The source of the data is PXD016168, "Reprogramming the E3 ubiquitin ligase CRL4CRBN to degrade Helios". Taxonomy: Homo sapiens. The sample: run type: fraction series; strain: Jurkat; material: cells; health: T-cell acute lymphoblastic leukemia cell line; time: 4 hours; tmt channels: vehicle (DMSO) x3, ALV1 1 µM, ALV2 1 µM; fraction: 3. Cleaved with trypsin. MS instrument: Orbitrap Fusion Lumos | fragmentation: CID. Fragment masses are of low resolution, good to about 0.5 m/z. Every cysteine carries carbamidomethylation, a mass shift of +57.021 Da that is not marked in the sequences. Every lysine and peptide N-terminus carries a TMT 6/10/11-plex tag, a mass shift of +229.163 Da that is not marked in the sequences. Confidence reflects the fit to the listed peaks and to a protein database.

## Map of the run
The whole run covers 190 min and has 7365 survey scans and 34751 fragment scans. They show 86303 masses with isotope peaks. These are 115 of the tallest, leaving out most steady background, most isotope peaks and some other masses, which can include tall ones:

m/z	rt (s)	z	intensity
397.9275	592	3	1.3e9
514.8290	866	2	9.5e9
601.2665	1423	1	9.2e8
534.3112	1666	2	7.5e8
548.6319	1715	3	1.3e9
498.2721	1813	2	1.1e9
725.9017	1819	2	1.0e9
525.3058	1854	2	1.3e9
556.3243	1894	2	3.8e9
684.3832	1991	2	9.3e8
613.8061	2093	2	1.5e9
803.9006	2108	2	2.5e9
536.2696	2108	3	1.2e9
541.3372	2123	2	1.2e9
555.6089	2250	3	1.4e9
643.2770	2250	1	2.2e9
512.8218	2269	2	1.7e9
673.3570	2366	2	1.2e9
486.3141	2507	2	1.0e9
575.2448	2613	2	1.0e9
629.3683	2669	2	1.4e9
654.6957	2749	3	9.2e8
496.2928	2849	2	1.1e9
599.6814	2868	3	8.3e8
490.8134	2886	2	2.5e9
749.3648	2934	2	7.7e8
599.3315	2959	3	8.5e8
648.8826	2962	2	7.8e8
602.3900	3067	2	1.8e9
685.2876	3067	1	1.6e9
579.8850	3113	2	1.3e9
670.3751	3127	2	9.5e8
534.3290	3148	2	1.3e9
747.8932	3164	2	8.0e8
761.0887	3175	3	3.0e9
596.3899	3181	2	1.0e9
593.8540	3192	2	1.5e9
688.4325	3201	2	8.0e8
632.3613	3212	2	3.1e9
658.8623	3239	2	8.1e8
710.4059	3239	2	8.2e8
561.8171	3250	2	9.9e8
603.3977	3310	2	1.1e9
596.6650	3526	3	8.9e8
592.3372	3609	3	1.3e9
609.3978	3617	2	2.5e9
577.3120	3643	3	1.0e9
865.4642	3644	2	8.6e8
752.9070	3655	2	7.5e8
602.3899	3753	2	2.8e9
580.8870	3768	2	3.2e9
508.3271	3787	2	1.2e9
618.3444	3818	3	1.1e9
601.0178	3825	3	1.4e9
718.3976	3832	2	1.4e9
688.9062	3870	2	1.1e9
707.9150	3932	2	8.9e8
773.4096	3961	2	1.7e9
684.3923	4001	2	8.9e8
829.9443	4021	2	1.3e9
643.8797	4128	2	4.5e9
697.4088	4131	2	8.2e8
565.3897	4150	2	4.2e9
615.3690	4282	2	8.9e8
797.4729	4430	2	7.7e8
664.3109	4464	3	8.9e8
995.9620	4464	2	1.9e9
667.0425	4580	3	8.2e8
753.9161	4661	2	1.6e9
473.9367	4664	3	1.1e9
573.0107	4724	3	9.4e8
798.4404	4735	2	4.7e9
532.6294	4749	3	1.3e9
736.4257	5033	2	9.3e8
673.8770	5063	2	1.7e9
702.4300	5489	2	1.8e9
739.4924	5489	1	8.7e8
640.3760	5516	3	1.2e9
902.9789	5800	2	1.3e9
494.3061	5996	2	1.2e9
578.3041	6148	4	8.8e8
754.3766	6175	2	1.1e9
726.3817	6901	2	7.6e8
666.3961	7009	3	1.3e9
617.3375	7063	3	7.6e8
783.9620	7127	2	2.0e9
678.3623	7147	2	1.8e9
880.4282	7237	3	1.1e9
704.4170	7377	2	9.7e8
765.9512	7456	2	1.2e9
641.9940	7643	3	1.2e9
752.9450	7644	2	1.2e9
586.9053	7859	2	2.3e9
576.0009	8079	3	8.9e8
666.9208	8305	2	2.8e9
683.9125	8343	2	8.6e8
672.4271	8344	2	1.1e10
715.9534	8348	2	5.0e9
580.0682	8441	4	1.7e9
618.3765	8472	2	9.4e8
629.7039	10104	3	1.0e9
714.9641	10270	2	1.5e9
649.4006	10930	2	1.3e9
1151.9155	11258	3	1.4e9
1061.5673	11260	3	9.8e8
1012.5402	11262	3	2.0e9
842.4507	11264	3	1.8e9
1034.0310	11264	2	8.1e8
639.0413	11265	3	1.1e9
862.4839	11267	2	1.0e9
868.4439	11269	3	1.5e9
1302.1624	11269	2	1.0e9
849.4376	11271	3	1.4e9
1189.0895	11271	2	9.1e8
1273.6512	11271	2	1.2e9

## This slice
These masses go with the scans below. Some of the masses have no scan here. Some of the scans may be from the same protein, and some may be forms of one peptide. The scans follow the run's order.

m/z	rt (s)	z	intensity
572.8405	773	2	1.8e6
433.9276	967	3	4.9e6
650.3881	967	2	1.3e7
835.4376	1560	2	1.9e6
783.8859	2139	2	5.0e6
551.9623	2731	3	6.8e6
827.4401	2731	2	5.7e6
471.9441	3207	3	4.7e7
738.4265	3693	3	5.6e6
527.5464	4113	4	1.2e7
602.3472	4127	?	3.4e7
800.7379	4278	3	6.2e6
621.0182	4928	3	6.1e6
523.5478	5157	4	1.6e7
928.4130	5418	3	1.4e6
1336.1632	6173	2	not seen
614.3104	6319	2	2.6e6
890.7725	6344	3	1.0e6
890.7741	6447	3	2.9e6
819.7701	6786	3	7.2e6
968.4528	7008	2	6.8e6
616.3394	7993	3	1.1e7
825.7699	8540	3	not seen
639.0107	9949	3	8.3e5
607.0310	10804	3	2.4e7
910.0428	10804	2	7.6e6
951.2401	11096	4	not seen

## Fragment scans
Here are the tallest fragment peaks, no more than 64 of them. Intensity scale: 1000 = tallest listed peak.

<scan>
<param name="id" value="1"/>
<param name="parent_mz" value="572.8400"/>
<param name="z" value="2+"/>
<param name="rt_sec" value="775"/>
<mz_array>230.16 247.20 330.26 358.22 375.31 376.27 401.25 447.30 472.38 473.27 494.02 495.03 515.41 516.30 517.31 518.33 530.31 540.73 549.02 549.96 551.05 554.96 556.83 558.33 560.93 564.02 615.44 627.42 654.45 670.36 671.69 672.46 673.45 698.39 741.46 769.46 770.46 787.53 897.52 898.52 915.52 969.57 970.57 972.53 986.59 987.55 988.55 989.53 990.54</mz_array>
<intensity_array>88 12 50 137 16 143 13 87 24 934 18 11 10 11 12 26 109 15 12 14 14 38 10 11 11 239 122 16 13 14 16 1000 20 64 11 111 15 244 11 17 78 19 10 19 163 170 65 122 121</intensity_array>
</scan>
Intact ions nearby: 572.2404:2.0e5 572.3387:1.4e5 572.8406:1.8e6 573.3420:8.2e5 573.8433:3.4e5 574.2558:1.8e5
Likeliest peptide: QDGPAAK
Estimated confidence: firm
Labelled peaks:
* 330.26 = a1
* 358.22 = b1
* 376.27 = y1
* 447.30 = y2
* 473.27 = b2
* 518.33 = y3
* 530.31 = b3
* 564.02 = parent-H2O^2+
* 615.44 = y4
* 672.46 = y5
* 673.45 = y5 isotope
* 698.39 = b5
* 769.46 = b6
* 787.53 = y6

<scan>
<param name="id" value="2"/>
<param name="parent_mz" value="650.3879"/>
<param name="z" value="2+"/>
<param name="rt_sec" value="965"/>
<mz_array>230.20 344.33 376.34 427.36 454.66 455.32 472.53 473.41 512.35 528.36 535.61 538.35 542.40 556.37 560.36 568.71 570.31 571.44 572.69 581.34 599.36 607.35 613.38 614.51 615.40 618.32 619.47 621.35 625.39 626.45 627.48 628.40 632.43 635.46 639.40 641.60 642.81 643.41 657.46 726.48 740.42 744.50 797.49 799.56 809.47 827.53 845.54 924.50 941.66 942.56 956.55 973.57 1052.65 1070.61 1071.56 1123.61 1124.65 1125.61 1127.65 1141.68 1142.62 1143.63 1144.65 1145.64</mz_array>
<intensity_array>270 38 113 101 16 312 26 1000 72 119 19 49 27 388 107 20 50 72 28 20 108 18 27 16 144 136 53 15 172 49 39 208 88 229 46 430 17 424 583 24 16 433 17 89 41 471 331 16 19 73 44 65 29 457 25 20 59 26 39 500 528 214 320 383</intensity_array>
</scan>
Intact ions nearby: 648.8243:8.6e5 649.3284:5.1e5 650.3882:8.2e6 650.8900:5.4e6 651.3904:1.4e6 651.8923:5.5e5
Likeliest peptide: PQTSPSPK
Estimated confidence: firm
Labelled peaks:
* 376.34 = y1
* 427.36 = a2
* 455.32 = b2
* 473.41 = y2
* 528.36 = a3
* 538.35 = b3-H2O
* 542.40 = y3-H2O
* 556.37 = b3
* 560.36 = y3
* 615.40 = a4
* 625.39 = b4-H2O
* 639.40 = y4-H2O
* 641.60 = parent-H2O^2+
* 643.41 = b4
* 657.46 = y4
* 726.48 = y5-H2O
* 740.42 = b5
* 744.50 = y5
* 799.56 = a6
* 809.47 = b6-H2O
* 827.53 = b6
* 845.54 = y6
* 924.50 = b7
* 956.55 = y7-NH3
* 973.57 = y7

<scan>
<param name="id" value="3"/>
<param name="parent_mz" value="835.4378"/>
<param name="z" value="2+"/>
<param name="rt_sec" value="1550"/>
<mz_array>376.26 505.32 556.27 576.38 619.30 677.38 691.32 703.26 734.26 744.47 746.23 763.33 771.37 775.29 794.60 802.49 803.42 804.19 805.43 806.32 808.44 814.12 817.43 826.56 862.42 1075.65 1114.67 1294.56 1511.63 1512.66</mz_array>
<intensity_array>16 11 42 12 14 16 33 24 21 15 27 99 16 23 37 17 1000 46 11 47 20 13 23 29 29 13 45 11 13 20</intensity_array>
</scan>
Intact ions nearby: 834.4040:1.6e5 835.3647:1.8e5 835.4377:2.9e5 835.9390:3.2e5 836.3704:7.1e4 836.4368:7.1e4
Likeliest peptide: SMM(+15.99)NVGQTAEK
Estimated confidence: tentative
Next best: SM(+15.99)MNVGQTAEK (tentative)
Labelled peaks (first sequence):
* 376.26 = y1
* 505.32 = y2
* 576.38 = y3
* 677.38 = y4
* 691.32 = b4-H2O
* 808.44 = b5
* 826.56 = parent-H2O^2+
* 862.42 = y6
* 1294.56 = b10

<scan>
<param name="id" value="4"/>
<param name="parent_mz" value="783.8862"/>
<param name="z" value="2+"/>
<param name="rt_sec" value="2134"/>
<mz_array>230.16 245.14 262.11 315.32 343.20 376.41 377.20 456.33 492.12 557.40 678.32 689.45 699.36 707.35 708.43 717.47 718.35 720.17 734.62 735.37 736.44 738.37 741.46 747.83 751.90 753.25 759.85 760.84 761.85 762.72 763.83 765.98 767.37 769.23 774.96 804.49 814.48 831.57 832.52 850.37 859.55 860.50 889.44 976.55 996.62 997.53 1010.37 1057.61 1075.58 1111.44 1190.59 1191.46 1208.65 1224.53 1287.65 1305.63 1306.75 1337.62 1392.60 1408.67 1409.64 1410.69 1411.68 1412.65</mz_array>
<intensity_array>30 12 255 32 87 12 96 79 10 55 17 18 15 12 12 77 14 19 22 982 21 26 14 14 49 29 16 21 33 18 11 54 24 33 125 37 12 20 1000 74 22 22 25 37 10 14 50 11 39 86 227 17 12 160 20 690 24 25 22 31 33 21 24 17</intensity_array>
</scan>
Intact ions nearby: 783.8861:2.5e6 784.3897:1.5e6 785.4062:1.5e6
Likeliest peptide: ILTCN(+0.98)GSVDDSR
Estimated confidence: firm
Labelled peaks:
* 262.11 = y2
* 315.32 = a1
* 343.20 = b1
* 377.20 = y3
* 456.33 = b2
* 557.40 = b3
* 717.47 = b4
* 735.37 = y7
* 736.44 = y7 isotope
* 774.96 = parent-H2O^2+
* 804.49 = a5
* 814.48 = b5-H2O
* 832.52 = b5
* 850.37 = y8
* 889.44 = b6
* 976.55 = b7
* 1010.37 = y9
* 1057.61 = b8-H2O
* 1075.58 = b8
* 1111.44 = y10
* 1190.59 = b9
* 1191.46 = b9 isotope
* 1224.53 = y11
* 1287.65 = b10-H2O
* 1305.63 = b10
* 1306.75 = b10 isotope
* 1392.60 = b11

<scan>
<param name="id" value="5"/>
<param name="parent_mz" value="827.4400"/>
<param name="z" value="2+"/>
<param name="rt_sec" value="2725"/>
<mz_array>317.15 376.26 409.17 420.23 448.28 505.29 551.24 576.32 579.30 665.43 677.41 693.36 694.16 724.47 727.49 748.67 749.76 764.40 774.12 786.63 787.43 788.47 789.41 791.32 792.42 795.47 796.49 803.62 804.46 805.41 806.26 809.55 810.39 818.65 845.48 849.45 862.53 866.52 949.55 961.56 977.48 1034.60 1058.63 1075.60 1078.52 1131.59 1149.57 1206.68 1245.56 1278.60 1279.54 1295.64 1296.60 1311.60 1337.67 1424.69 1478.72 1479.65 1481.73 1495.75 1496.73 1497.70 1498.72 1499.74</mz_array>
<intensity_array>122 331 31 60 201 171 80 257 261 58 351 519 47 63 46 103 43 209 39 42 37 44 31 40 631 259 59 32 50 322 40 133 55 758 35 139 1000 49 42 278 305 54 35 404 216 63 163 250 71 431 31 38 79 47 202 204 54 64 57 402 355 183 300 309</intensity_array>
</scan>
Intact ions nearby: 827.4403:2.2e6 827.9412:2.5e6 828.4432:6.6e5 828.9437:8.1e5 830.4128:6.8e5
Likeliest peptide: SMMNVGQTAEK
Estimated confidence: firm
Labelled peaks:
* 317.15 = b1
* 376.26 = y1
* 420.23 = a2
* 448.28 = b2
* 505.29 = y2
* 551.24 = a3
* 576.32 = y3
* 579.30 = b3
* 665.43 = a4
* 677.41 = y4
* 693.36 = b4
* 764.40 = a5
* 788.47 = y5-NH3
* 792.42 = b5
* 805.41 = y5
* 806.26 = y5 isotope
* 818.65 = parent-H2O^2+
* 845.48 = y6-NH3
* 849.45 = b6
* 862.53 = y6
* 949.55 = a7
* 961.56 = y7
* 977.48 = b7
* 1058.63 = y8-NH3
* 1075.60 = y8
* 1078.52 = b8
* 1131.59 = b9-H2O
* 1149.57 = b9
* 1206.68 = y9
* 1278.60 = b10
* 1279.54 = b10 isotope
* 1337.67 = y10

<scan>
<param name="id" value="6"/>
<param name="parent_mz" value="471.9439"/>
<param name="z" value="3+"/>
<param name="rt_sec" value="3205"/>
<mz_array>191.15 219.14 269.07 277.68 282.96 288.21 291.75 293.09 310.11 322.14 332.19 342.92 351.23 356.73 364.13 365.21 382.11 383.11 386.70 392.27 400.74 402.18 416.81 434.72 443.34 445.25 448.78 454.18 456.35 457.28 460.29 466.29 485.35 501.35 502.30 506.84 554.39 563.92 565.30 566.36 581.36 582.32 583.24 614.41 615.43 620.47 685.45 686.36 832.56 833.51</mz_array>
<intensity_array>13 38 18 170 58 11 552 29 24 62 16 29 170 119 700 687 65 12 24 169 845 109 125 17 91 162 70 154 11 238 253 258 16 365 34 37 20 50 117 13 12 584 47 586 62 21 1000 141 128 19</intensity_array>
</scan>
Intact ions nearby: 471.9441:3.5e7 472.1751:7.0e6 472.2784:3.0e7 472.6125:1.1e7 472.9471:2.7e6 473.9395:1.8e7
Likeliest peptide: TNHFAIVNLR
Estimated confidence: firm
Labelled peaks:
* 288.21 = y2
* 291.75 = b3^2+
* 400.74 = b5^2+
* 402.18 = y3
* 416.81 = y7^2+
* 445.25 = b2
* 457.28 = b6^2+
* 466.29 = parent-H2O^3+
* 501.35 = y4
* 502.30 = y4 isotope
* 506.84 = b7^2+
* 554.39 = a3
* 563.92 = b8^2+
* 565.30 = b3-NH3
* 566.36 = b3-NH3 isotope
* 582.32 = b3
* 583.24 = b3 isotope
* 614.41 = y5
* 615.43 = y5 isotope
* 620.47 = b9^2+
* 685.45 = y6
* 686.36 = y6 isotope
* 832.56 = y7
* 833.51 = y7 isotope

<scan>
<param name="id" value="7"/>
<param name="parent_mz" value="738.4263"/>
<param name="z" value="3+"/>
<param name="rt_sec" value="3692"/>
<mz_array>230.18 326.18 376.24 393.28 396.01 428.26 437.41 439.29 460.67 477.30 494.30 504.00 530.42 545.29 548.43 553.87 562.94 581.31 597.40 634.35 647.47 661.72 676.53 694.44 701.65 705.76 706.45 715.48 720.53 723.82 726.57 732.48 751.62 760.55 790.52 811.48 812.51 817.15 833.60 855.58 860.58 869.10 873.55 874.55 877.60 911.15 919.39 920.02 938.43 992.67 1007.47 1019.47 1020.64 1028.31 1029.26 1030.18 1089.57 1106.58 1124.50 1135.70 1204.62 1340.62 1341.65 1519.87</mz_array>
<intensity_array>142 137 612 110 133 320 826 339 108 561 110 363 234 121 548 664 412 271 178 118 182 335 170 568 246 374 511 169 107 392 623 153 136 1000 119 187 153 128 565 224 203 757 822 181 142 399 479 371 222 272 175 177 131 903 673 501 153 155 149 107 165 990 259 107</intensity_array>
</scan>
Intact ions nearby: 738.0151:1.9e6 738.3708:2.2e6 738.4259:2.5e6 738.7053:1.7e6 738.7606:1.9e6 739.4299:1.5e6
Likeliest peptide: YTSIPTSVEESGKK
Estimated confidence: firm
Labelled peaks:
* 376.24 = y1
* 393.28 = b1
* 396.01 = y3^2+
* 439.29 = y4^2+
* 494.30 = b2
* 504.00 = y5^2+
* 545.29 = y11^3+
* 581.31 = b3
* 661.72 = y8^2+
* 676.53 = b4-H2O
* 694.44 = b4
* 715.48 = y2-H2O
* 751.62 = y10-H2O^2+
* 760.55 = y10^2+
* 790.52 = y3
* 817.15 = y11^2+
* 860.58 = y12^2+ or y4-NH3
* 877.60 = y4
* 911.15 = y13^2+
* 919.39 = b13^2+
* 1135.70 = y6
* 1519.87 = y10

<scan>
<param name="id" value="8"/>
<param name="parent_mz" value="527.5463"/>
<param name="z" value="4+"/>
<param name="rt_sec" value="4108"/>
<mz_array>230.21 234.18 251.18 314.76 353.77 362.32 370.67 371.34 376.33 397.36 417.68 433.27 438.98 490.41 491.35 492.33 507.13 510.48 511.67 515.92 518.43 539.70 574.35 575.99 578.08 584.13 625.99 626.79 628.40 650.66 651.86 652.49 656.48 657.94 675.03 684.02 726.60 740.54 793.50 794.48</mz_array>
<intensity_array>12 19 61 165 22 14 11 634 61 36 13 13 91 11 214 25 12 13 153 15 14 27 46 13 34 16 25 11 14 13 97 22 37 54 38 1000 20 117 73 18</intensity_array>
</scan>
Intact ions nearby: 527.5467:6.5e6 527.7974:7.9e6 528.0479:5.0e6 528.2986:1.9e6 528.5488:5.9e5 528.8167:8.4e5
Likeliest peptide: IALEHPM(+15.99)LTDIHDK
Estimated confidence: firm
Labelled peaks:
* 314.76 = y3^2+
* 371.34 = y4^2+
* 376.33 = y1
* 438.98 = y9^3+
* 491.35 = y2
* 492.33 = y2 isotope
* 656.48 = b4
* 657.94 = y9^2+
* 675.03 = b10-H2O^2+
* 684.02 = b10^2+
* 726.60 = y10^2+
* 740.54 = b11^2+
* 793.50 = b5
* 794.48 = b5 isotope

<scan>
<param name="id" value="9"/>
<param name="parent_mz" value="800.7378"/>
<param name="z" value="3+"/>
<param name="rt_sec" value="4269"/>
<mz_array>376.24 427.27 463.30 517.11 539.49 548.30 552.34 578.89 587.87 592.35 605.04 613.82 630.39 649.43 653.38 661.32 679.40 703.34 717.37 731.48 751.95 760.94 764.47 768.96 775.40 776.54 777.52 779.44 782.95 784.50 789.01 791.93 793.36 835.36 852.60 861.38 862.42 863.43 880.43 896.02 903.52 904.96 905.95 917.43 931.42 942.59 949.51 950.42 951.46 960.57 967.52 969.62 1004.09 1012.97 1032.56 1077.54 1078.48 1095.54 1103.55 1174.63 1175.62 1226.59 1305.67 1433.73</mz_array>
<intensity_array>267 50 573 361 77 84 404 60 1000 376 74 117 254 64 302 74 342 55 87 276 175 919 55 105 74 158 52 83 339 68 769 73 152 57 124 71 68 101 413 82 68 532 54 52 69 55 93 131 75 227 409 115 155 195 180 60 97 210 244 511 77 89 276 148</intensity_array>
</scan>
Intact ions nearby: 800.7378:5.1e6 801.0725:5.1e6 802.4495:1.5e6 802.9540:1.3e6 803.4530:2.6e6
Likeliest peptide: STVLTNGEAAMQSSNSESK selected as M+1
Estimated confidence: good
Labelled peaks:
* 376.24 = y1
* 463.30 = y2
* 548.30 = y8^2+
* 592.35 = y3
* 613.82 = y9^2+
* 630.39 = b4
* 649.43 = y10^2+
* 661.32 = y4-H2O
* 679.40 = y4
* 717.37 = b12^2+
* 731.48 = b5
* 768.96 = y13-H2O^2+
* 775.40 = y5-H2O
* 793.36 = y5
* 835.36 = y14^2+
* 861.38 = b15^2+
* 863.43 = y6-NH3
* 880.43 = y6
* 949.51 = y7-H2O
* 950.42 = y7-NH3
* 951.46 = y7-NH3 isotope
* 967.52 = y7
* 1012.97 = b18^2+
* 1077.54 = y8-H2O
* 1078.48 = y8-NH3
* 1095.54 = y8
* 1226.59 = y9

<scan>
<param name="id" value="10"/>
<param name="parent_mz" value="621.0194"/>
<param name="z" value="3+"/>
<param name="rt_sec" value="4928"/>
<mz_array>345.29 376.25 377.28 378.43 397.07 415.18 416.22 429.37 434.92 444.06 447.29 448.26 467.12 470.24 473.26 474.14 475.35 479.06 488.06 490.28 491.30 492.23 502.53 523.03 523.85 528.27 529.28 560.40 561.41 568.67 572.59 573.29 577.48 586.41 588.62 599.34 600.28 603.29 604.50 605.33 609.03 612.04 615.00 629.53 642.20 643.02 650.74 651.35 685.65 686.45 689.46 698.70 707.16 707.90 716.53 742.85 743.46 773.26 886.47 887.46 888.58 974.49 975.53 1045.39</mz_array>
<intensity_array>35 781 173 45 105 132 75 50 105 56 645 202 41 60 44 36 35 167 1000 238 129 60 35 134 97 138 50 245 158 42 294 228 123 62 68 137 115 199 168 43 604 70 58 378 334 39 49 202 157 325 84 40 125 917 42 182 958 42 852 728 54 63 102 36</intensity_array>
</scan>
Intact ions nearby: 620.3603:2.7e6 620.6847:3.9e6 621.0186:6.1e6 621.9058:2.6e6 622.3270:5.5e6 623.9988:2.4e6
Likeliest peptide: no reliable match

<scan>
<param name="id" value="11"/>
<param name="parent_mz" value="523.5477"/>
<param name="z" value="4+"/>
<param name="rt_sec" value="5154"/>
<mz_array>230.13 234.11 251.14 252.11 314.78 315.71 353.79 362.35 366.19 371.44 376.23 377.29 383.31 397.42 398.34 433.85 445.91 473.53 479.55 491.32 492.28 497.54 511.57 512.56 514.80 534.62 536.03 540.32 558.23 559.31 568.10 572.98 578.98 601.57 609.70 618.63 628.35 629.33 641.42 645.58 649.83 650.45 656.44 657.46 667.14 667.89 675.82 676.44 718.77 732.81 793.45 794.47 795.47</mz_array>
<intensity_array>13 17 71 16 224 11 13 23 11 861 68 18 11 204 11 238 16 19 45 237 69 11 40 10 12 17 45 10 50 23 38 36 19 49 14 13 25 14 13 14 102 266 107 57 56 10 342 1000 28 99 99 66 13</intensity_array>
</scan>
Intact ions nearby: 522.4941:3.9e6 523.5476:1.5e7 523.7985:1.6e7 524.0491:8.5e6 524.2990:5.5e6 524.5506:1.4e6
Compared with scan 8, this peptide measures about 15.99 Da lighter. Recurring here: that scan's b4, b5, y1, y2, y3^2+ and y4^2+. Moved by the same mass, divided by the ion's charge: that scan's b10^2+ to 675.82, b11^2+ to 732.81, y9^2+ to 649.83, y9^3+ to 433.85.
Likeliest peptide: IALEHPMLTDIHDK
Estimated confidence: firm
Labelled peaks:
* 314.78 = y3^2+
* 371.44 = y4^2+
* 376.23 = y1
* 377.29 = y1 isotope
* 397.42 = b5^2+
* 433.85 = y9^3+
* 491.32 = y2
* 492.28 = y2 isotope
* 511.57 = b7^2+
* 536.03 = y7^2+
* 568.10 = b8^2+
* 601.57 = y8^2+
* 628.35 = y3
* 629.33 = y3 isotope
* 649.83 = y9^2+
* 656.44 = b4
* 657.46 = b4 isotope
* 675.82 = b10^2+
* 732.81 = b11^2+
* 793.45 = b5
* 794.47 = b5 isotope

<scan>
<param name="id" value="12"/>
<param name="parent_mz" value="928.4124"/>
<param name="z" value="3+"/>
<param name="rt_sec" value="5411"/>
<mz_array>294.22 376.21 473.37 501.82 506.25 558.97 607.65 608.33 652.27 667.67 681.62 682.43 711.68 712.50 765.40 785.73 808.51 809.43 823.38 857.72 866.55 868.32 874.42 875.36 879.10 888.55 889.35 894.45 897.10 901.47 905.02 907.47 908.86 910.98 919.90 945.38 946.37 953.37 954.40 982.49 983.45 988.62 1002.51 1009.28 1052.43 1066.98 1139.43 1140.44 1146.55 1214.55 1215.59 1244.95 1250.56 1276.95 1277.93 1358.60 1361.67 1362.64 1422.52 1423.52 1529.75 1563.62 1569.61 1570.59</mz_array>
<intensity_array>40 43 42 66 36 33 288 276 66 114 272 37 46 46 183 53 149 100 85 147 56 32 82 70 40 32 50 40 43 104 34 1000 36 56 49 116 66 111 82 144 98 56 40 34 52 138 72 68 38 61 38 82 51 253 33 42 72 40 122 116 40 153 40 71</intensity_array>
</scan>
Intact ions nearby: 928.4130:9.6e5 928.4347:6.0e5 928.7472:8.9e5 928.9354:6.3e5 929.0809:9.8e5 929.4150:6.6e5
Likeliest peptide: SYQAEHGPDFPWSVGEDM(+15.99)SADGR
Estimated confidence: firm
Labelled peaks:
* 473.37 = b6^2+
* 501.82 = b7^2+
* 607.65 = b9^2+
* 608.33 = b3
* 652.27 = y6
* 681.62 = b10^2+
* 808.51 = b5
* 809.43 = b5 isotope
* 823.38 = b12^2+ or y22^3+
* 857.72 = b13-H2O^2+ or b13-NH3^2+
* 866.55 = b13^2+
* 910.98 = y17-H2O^2+
* 919.90 = y17^2+
* 945.38 = b6
* 946.37 = b6 isotope
* 953.37 = y9
* 954.40 = y9 isotope
* 988.62 = y18^2+
* 1002.51 = b7
* 1052.43 = y10
* 1139.43 = y11
* 1214.55 = b9
* 1215.59 = b9 isotope
* 1276.95 = b21^2+
* 1361.67 = b10
* 1362.64 = b10 isotope
* 1422.52 = y13
* 1423.52 = y13 isotope
* 1569.61 = y14

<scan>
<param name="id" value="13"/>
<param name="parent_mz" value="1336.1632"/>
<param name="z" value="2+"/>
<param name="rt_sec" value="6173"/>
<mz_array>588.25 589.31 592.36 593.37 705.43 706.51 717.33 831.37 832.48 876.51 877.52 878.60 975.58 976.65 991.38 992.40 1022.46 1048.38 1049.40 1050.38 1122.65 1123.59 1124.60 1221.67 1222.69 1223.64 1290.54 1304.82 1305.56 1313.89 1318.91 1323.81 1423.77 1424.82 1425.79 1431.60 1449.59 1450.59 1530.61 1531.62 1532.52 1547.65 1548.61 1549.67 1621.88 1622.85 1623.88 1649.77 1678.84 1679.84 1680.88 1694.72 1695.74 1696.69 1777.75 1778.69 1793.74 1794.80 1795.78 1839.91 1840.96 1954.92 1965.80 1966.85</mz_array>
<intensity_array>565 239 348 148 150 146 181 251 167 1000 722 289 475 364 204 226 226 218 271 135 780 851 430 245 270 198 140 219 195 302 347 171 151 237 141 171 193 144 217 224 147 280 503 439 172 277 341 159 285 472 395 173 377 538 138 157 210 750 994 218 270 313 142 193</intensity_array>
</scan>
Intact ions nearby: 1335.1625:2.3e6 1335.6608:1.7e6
Likeliest peptide: ENDEN(+0.98)CGPTTTVFVGNISEK selected as M+1
Estimated confidence: tentative
Next best: ENDENCGPTTTVFVGNISEK selected as M+2 (speculative); EN(+0.98)DENCGPTTTVFVGNISEK selected as M+1 (speculative)
Labelled peaks (first sequence):
* 588.25 = b3
* 589.31 = b3 isotope
* 592.36 = y3
* 593.37 = y3 isotope
* 705.43 = y4
* 717.33 = b4
* 876.51 = y6
* 877.52 = y6 isotope
* 975.58 = y7
* 976.65 = y7 isotope
* 992.40 = b6
* 1049.40 = b7
* 1050.38 = b7 isotope
* 1122.65 = y8
* 1221.67 = y9
* 1304.82 = y10-H2O
* 1423.77 = y11
* 1431.60 = b11-H2O
* 1449.59 = b11
* 1450.59 = b11 isotope
* 1530.61 = b12-H2O
* 1531.62 = b12-NH3
* 1532.52 = b12-NH3 isotope
* 1548.61 = b12
* 1549.67 = b12 isotope
* 1621.88 = y13
* 1678.84 = y14
* 1695.74 = b13
* 1777.75 = b14-NH3
* 1778.69 = b14-NH3 isotope
* 1794.80 = b14
* 1795.78 = b14 isotope
* 1965.80 = b16
* 1966.85 = b16 isotope

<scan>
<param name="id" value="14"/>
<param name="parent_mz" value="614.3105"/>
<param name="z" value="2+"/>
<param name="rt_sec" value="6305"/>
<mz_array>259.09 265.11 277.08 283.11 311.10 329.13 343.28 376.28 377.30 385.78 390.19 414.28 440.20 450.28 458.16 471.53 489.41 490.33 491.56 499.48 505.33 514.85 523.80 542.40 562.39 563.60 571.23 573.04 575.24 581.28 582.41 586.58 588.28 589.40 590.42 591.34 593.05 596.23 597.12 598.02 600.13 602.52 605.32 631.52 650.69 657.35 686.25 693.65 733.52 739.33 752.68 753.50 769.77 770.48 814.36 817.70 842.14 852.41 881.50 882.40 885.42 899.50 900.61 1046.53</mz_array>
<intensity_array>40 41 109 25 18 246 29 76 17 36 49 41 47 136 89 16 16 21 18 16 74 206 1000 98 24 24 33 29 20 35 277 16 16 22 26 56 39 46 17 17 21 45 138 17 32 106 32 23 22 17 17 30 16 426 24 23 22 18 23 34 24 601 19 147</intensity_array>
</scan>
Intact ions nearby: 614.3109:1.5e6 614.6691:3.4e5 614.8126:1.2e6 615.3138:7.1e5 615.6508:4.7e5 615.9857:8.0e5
Likeliest peptide: IAQDLEM(+15.99)Y
Estimated confidence: firm
Labelled peaks:
* 329.13 = y2
* 343.28 = b1
* 414.28 = b2
* 440.20 = y3-H2O
* 458.16 = y3
* 542.40 = b3
* 571.23 = y4
* 605.32 = parent-H2O^2+
* 657.35 = b4
* 686.25 = y5
* 753.50 = b5-NH3
* 770.48 = b5
* 814.36 = y6
* 881.50 = b6-H2O
* 882.40 = b6-NH3
* 885.42 = y7
* 899.50 = b6
* 900.61 = b6 isotope
* 1046.53 = b7

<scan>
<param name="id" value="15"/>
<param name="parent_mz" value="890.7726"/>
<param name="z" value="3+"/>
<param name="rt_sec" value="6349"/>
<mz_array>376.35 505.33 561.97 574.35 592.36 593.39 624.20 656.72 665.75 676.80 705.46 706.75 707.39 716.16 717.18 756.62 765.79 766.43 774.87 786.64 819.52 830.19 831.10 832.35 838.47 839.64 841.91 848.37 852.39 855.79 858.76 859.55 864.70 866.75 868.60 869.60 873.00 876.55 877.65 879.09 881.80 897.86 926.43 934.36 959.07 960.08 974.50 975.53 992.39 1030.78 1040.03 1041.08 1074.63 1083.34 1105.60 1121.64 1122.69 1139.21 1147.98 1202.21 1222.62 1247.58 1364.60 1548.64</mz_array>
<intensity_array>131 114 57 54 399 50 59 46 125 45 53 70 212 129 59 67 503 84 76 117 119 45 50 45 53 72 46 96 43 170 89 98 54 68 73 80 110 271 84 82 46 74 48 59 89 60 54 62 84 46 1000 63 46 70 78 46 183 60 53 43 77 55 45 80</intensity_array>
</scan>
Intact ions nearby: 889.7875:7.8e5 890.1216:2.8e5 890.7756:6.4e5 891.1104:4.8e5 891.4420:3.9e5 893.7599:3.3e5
Likeliest peptide: ENDEN(+0.98)CGPTTTVFVGNISEK
Estimated confidence: fair
Next best: EN(+0.98)DENCGPTTTVFVGNISEK (speculative)
Labelled peaks (first sequence):
* 376.35 = y1
* 505.33 = y2
* 561.97 = y8^2+
* 574.35 = y3-H2O
* 592.36 = y3
* 593.39 = y3 isotope
* 665.75 = b10-H2O^2+
* 705.46 = y4
* 765.79 = b12-H2O^2+
* 774.87 = b12^2+
* 819.52 = y5
* 831.10 = y14-H2O^2+
* 848.37 = b13^2+
* 859.55 = y6-NH3
* 876.55 = y6
* 877.65 = y6 isotope
* 897.86 = b14^2+
* 926.43 = b15^2+
* 975.53 = y7
* 992.39 = b6
* 1040.03 = b17^2+
* 1074.63 = b18-H2O^2+
* 1105.60 = y8-NH3
* 1122.69 = y8
* 1139.21 = b19-H2O^2+
* 1247.58 = b9
* 1548.64 = b12

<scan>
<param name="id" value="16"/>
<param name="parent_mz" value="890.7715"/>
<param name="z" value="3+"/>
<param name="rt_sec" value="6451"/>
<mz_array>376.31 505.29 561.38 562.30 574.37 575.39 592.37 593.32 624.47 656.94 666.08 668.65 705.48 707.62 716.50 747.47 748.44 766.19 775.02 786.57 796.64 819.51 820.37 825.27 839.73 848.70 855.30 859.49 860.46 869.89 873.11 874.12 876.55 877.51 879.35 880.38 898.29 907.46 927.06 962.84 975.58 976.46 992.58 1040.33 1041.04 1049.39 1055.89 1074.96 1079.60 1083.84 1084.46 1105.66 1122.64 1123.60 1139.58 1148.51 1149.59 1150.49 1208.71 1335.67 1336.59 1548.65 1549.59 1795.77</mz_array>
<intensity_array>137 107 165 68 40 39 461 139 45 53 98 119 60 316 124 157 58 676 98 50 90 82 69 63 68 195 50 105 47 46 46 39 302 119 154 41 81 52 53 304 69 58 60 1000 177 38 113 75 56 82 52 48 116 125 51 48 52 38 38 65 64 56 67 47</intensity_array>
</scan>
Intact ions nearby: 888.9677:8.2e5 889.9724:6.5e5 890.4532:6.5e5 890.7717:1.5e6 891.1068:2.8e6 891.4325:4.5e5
Likeliest peptide: ENDEN(+0.98)CGPTTTVFVGNISEK
Estimated confidence: tentative
Next best: EN(+0.98)DENCGPTTTVFVGNISEK (tentative)
Labelled peaks (first sequence):
* 376.31 = y1
* 505.29 = y2
* 574.37 = y3-H2O
* 592.37 = y3
* 593.32 = y3 isotope
* 666.08 = b10-H2O^2+
* 705.48 = y4
* 716.50 = b11-H2O^2+
* 766.19 = b12-H2O^2+
* 775.02 = b12^2+
* 819.51 = y5
* 848.70 = b13^2+
* 859.49 = y6-NH3
* 860.46 = y6-NH3 isotope
* 876.55 = y6
* 877.51 = y6 isotope
* 898.29 = b14^2+
* 975.58 = y7
* 1040.33 = b17^2+
* 1049.39 = b7
* 1083.84 = b18^2+
* 1105.66 = y8-NH3
* 1122.64 = y8
* 1548.65 = b12
* 1549.59 = b12 isotope

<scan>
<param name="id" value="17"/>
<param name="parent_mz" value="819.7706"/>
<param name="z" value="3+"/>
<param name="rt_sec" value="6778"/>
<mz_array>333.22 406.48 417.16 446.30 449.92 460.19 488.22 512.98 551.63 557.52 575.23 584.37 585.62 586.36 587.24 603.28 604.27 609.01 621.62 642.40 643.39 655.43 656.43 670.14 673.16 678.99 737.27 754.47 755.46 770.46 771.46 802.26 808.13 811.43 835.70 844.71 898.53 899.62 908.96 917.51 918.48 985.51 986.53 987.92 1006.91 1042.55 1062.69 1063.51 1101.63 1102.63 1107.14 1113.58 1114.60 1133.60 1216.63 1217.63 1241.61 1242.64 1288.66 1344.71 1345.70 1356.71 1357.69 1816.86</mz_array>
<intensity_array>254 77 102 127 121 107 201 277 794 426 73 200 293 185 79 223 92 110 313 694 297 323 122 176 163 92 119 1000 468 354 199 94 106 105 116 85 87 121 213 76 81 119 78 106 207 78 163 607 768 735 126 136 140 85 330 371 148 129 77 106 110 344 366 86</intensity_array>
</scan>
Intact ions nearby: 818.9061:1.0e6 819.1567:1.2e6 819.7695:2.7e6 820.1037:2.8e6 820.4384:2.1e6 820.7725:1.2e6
Likeliest peptide: ASPVAVGSSGAGADPSFQPVLSAR
Estimated confidence: firm
Labelled peaks:
* 333.22 = y3
* 406.48 = b7^2+
* 446.30 = y4
* 449.92 = b8^2+
* 551.63 = y10^2+
* 557.52 = b11^2+
* 584.37 = b4
* 609.01 = y11^2+
* 621.62 = b13^2+
* 642.40 = y6
* 643.39 = y6 isotope
* 655.43 = b5
* 656.43 = b5 isotope
* 670.14 = b14-H2O^2+
* 673.16 = y13^2+
* 678.99 = b14^2+
* 737.27 = y15^2+
* 754.47 = b6
* 755.46 = b6 isotope
* 770.46 = y7
* 771.46 = y7 isotope
* 811.43 = b7
* 835.70 = b17-H2O^2+
* 844.71 = b17^2+
* 898.53 = b8
* 908.96 = b18^2+
* 917.51 = y8
* 985.51 = b9
* 1006.91 = b20^2+
* 1042.55 = b10
* 1063.51 = b21^2+
* 1101.63 = y10
* 1113.58 = b11
* 1216.63 = y11
* 1241.61 = b13
* 1242.64 = b13 isotope
* 1344.71 = y13
* 1345.70 = y13 isotope
* 1356.71 = b14
* 1357.69 = b14 isotope

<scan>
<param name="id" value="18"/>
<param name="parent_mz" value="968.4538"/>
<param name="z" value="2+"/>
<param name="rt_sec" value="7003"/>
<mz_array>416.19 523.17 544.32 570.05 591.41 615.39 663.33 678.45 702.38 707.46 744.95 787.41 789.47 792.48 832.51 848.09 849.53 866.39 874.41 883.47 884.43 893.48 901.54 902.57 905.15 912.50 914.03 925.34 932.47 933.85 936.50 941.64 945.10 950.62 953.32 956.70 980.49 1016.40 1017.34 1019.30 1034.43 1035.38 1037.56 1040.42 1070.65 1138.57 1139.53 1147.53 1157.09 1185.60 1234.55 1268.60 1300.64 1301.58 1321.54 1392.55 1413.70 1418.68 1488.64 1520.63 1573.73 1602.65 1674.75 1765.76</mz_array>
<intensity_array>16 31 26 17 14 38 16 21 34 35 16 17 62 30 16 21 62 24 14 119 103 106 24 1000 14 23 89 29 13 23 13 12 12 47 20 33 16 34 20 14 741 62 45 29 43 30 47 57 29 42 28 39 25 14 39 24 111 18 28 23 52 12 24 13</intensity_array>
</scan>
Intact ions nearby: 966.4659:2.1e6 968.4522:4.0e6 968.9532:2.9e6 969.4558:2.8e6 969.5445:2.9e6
Likeliest peptide: WQASSLPADDLCTEN
Estimated confidence: firm
Labelled peaks:
* 523.17 = y4
* 544.32 = b2
* 615.39 = b3
* 702.38 = b4
* 789.47 = b5
* 866.39 = y7
* 902.57 = b6
* 1016.40 = y9-H2O
* 1034.43 = y9
* 1035.38 = y9 isotope
* 1070.65 = b8
* 1147.53 = y10
* 1185.60 = b9
* 1234.55 = y11
* 1300.64 = b10
* 1301.58 = b10 isotope
* 1321.54 = y12
* 1392.55 = y13
* 1413.70 = b11
* 1520.63 = y14
* 1573.73 = b12
* 1674.75 = b13

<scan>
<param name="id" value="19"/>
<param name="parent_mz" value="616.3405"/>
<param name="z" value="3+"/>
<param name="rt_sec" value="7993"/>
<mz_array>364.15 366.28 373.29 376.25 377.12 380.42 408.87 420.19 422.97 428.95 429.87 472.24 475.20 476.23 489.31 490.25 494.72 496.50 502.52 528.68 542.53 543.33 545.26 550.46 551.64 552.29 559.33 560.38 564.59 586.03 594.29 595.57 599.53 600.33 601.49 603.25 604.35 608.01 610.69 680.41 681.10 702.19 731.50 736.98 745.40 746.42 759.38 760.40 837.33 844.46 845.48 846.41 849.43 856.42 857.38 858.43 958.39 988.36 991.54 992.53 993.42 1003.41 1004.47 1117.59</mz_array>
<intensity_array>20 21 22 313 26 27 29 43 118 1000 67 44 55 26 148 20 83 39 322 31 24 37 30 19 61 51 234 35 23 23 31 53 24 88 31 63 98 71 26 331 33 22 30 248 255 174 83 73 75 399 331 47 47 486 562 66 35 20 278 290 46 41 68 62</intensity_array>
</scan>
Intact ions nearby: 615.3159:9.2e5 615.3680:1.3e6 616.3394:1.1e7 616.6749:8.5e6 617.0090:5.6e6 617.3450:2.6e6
Likeliest peptide: SLLSDVFPGVQYHR
Estimated confidence: firm
Labelled peaks:
* 422.97 = b6^2+
* 428.95 = y7^2+
* 475.20 = y3
* 502.52 = y8^2+
* 543.33 = b3
* 600.33 = y10-H2O^2+
* 603.25 = y4
* 745.40 = b5
* 759.38 = y6
* 844.46 = b6
* 856.42 = y7
* 991.54 = b7
* 1003.41 = y8

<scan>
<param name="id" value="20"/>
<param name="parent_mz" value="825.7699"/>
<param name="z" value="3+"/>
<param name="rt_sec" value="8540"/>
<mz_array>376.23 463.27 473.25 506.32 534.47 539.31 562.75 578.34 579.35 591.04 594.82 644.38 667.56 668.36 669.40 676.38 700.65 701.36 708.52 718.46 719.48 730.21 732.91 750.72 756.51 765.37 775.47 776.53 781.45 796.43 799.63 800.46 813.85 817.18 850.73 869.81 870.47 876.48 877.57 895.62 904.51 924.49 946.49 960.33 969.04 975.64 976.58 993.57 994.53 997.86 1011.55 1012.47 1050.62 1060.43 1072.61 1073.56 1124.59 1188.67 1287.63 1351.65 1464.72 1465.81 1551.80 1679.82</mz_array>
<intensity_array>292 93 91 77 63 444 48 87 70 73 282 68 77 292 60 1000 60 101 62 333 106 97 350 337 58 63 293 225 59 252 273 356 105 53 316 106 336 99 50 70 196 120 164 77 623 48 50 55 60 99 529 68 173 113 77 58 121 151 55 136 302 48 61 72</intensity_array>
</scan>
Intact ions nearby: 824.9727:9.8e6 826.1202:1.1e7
Likeliest peptide: AVNDGLFNQYISQQEYK
Estimated confidence: firm
Labelled peaks:
* 376.23 = y1
* 506.32 = y6^2+
* 539.31 = y2
* 562.75 = y7^2+
* 594.82 = b9^2+
* 644.38 = y8^2+
* 667.56 = b10-H2O^2+
* 668.36 = y3
* 676.38 = b10^2+
* 708.52 = y9^2+
* 732.91 = b11^2+
* 756.51 = y10-H2O^2+
* 765.37 = y10^2+
* 781.45 = b6-H2O
* 796.43 = y4
* 904.51 = b14^2+
* 924.49 = y5
* 946.49 = b7
* 969.04 = b15^2+
* 993.57 = y6-H2O
* 994.53 = y6-NH3
* 1011.55 = y6
* 1012.47 = y6 isotope
* 1050.62 = b16^2+
* 1060.43 = b8
* 1124.59 = y7
* 1188.67 = b9
* 1287.63 = y8
* 1351.65 = b10
* 1464.72 = b11
* 1465.81 = b11 isotope
* 1551.80 = b12
* 1679.82 = b13

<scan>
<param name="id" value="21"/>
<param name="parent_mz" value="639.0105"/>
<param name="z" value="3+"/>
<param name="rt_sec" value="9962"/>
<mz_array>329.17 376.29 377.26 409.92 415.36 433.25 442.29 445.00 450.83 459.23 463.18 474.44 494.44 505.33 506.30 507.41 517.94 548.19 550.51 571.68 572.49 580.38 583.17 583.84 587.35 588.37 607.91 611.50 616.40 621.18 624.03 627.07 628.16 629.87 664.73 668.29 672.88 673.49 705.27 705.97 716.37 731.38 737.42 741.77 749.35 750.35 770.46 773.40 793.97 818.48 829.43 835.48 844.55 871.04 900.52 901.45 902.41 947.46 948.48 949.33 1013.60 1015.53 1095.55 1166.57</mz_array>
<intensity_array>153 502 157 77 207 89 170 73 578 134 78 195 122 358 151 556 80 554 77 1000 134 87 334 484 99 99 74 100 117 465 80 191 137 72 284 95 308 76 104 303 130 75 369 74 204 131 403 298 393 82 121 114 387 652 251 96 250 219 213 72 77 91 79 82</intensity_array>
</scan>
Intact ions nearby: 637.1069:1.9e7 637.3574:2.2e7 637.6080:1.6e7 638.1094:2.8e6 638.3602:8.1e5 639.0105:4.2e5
Likeliest peptide: TQEQLALEMAELT(-18.01)AR
Estimated confidence: good
Labelled peaks:
* 329.17 = y3
* 442.29 = y4
* 459.23 = b2
* 507.41 = b7^2+
* 571.68 = b8^2+
* 588.37 = b3
* 664.73 = y12^2+
* 672.88 = b10^2+
* 716.37 = b4
* 737.42 = b11^2+
* 773.40 = y7
* 793.97 = b12^2+
* 829.43 = b5
* 835.48 = b13^2+
* 871.04 = b14^2+
* 900.52 = b6
* 901.45 = b6 isotope
* 902.41 = y8
* 1013.60 = b7
* 1015.53 = y9

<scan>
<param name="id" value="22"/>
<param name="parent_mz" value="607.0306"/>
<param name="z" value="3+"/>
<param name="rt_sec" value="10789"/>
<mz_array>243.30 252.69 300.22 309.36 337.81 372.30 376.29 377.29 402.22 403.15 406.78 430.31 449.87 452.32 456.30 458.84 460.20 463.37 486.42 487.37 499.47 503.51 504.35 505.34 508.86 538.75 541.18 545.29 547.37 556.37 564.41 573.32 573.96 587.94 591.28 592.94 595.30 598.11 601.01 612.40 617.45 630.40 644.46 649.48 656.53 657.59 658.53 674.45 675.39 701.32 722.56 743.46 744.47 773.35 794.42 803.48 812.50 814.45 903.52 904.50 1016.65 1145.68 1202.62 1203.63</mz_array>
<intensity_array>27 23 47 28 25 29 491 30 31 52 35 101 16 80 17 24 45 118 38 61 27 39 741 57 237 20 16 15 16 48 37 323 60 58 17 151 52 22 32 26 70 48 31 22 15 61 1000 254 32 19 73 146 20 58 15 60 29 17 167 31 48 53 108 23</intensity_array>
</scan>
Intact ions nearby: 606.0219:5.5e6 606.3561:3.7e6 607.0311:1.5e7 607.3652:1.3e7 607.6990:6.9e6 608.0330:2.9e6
Likeliest peptide: SISLLCLEGLQK
Estimated confidence: firm
Labelled peaks:
* 252.69 = y2^2+
* 309.36 = y3^2+
* 337.81 = y4^2+
* 376.29 = y1
* 377.29 = y1 isotope
* 430.31 = b2
* 452.32 = b6^2+
* 458.84 = y6^2+
* 486.42 = y2-H2O
* 487.37 = y2-NH3
* 504.35 = y2
* 505.34 = y2 isotope
* 508.86 = b7^2+
* 564.41 = b8-H2O^2+
* 573.32 = b8^2+
* 592.94 = b9-H2O^2+
* 595.30 = y8^2+
* 612.40 = b4-H2O
* 617.45 = y3
* 630.40 = b4
* 649.48 = b10-H2O^2+
* 658.53 = b10^2+
* 674.45 = y4
* 675.39 = y4 isotope
* 722.56 = b11^2+
* 743.46 = b5
* 744.47 = b5 isotope
* 803.48 = y5
* 903.52 = b6
* 904.50 = b6 isotope
* 1016.65 = b7
* 1145.68 = b8
* 1202.62 = b9
* 1203.63 = b9 isotope

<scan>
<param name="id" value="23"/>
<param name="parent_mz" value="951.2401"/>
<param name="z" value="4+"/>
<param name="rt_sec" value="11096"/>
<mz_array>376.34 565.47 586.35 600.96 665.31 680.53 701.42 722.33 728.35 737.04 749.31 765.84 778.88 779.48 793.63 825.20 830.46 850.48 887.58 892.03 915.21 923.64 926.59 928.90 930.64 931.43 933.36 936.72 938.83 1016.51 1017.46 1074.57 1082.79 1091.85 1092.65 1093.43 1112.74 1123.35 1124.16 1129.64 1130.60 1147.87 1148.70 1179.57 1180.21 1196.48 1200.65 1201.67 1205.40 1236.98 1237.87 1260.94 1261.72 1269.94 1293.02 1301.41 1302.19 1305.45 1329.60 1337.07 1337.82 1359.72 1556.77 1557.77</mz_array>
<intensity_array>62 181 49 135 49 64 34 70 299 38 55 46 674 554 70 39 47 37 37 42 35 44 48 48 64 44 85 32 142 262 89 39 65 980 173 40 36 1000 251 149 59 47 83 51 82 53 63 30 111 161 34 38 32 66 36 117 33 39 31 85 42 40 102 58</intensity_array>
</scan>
Likeliest peptide: GEAVDEGEIAENLPEQEILIQSVCETM(+15.99)VPK
Estimated confidence: good
Labelled peaks:
* 376.34 = y1
* 565.47 = b9^2+
* 586.35 = b4
* 600.96 = b10^2+
* 778.88 = b13^2+
* 830.46 = b6
* 887.58 = b7
* 892.03 = b15^2+
* 1016.51 = b8
* 1017.46 = b8 isotope
* 1123.35 = y17^2+
* 1129.64 = b9
* 1130.60 = b9 isotope
* 1180.21 = y18^2+
* 1200.65 = b10
* 1201.67 = b10 isotope
* 1236.98 = y19^2+
* 1329.60 = b11
* 1337.07 = y21^2+
* 1556.77 = b13
* 1557.77 = b13 isotope

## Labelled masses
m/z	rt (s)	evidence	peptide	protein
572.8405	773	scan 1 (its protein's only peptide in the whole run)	QDGPAAK	GPKOW (rests on one peptide)
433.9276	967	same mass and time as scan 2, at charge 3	PQTSPSPK	CAP1
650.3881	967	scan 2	PQTSPSPK	CAP1
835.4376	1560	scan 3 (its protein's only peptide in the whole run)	SMM(+15.99)NVGQTAEK (site uncertain)	NACC1 (rests on one peptide)
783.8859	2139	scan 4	ILTCN(+0.98)GSVDDSR	MKLN1
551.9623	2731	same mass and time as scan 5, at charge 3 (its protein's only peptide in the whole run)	SMMNVGQTAEK	NACC1 (rests on one peptide)
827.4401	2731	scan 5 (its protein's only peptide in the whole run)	SMMNVGQTAEK	NACC1 (rests on one peptide)
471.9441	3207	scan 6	TNHFAIVNLR	FANCI
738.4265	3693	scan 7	YTSIPTSVEESGKK	FANCI
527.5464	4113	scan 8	IALEHPM(+15.99)LTDIHDK	MKLN1
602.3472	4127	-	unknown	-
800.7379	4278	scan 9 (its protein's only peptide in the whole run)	STVLTNGEAAMQSSNSESK selected as M+1	DDX18 (rests on one peptide)
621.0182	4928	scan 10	unknown	-
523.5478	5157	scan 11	IALEHPMLTDIHDK	MKLN1
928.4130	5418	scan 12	SYQAEHGPDFPWSVGEDM(+15.99)SADGR	ABHD16A
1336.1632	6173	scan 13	ENDEN(+0.98)CGPTTTVFVGNISEK selected as M+1 (uncertain)	RBM25
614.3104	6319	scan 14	IAQDLEM(+15.99)Y	MSN (or a close relative)
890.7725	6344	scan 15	ENDEN(+0.98)CGPTTTVFVGNISEK (site uncertain)	RBM25
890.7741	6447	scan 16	ENDEN(+0.98)CGPTTTVFVGNISEK (site uncertain)	RBM25
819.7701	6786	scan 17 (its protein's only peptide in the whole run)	ASPVAVGSSGAGADPSFQPVLSAR	AHDC1 (rests on one peptide)
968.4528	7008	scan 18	WQASSLPADDLCTEN	DYNC1H1
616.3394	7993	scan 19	SLLSDVFPGVQYHR	DYNC1H1
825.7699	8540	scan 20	AVNDGLFNQYISQQEYK	MKLN1
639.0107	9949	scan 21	TQEQLALEMAELT(-18.01)AR	MSN
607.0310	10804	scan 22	SISLLCLEGLQK	FANCI
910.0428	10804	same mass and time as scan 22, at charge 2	SISLLCLEGLQK	FANCI
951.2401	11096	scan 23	GEAVDEGEIAENLPEQEILIQSVCETM(+15.99)VPK	DYNC1H1

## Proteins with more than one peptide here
- Scans 4, 8, 11 and 20: 3 peptides of Muskelin (MKLN1, Q9UL63). These scans cover residues 202-215, 232-248 and 408-419 of its 735 residues.
- Scans 6, 7 and 22: 3 peptides of Fanconi anemia group I protein (FANCI, Q9NVI1). These scans cover residues 885-898, 903-914 and 1069-1078 of its 1328 residues.
- Scans 14 and 21: 2 peptides of Moesin (MSN, P26038). These scans cover residues 194-201 and 413-427 of its 577 residues. 1 of the peptides could also come from a close relative.
- Scans 18, 19 and 23: 3 peptides of Cytoplasmic dynein 1 heavy chain 1 (DYNC1H1, Q14204). These scans cover residues 2119-2148, 2159-2172 and 3562-3576 of its 4646 residues.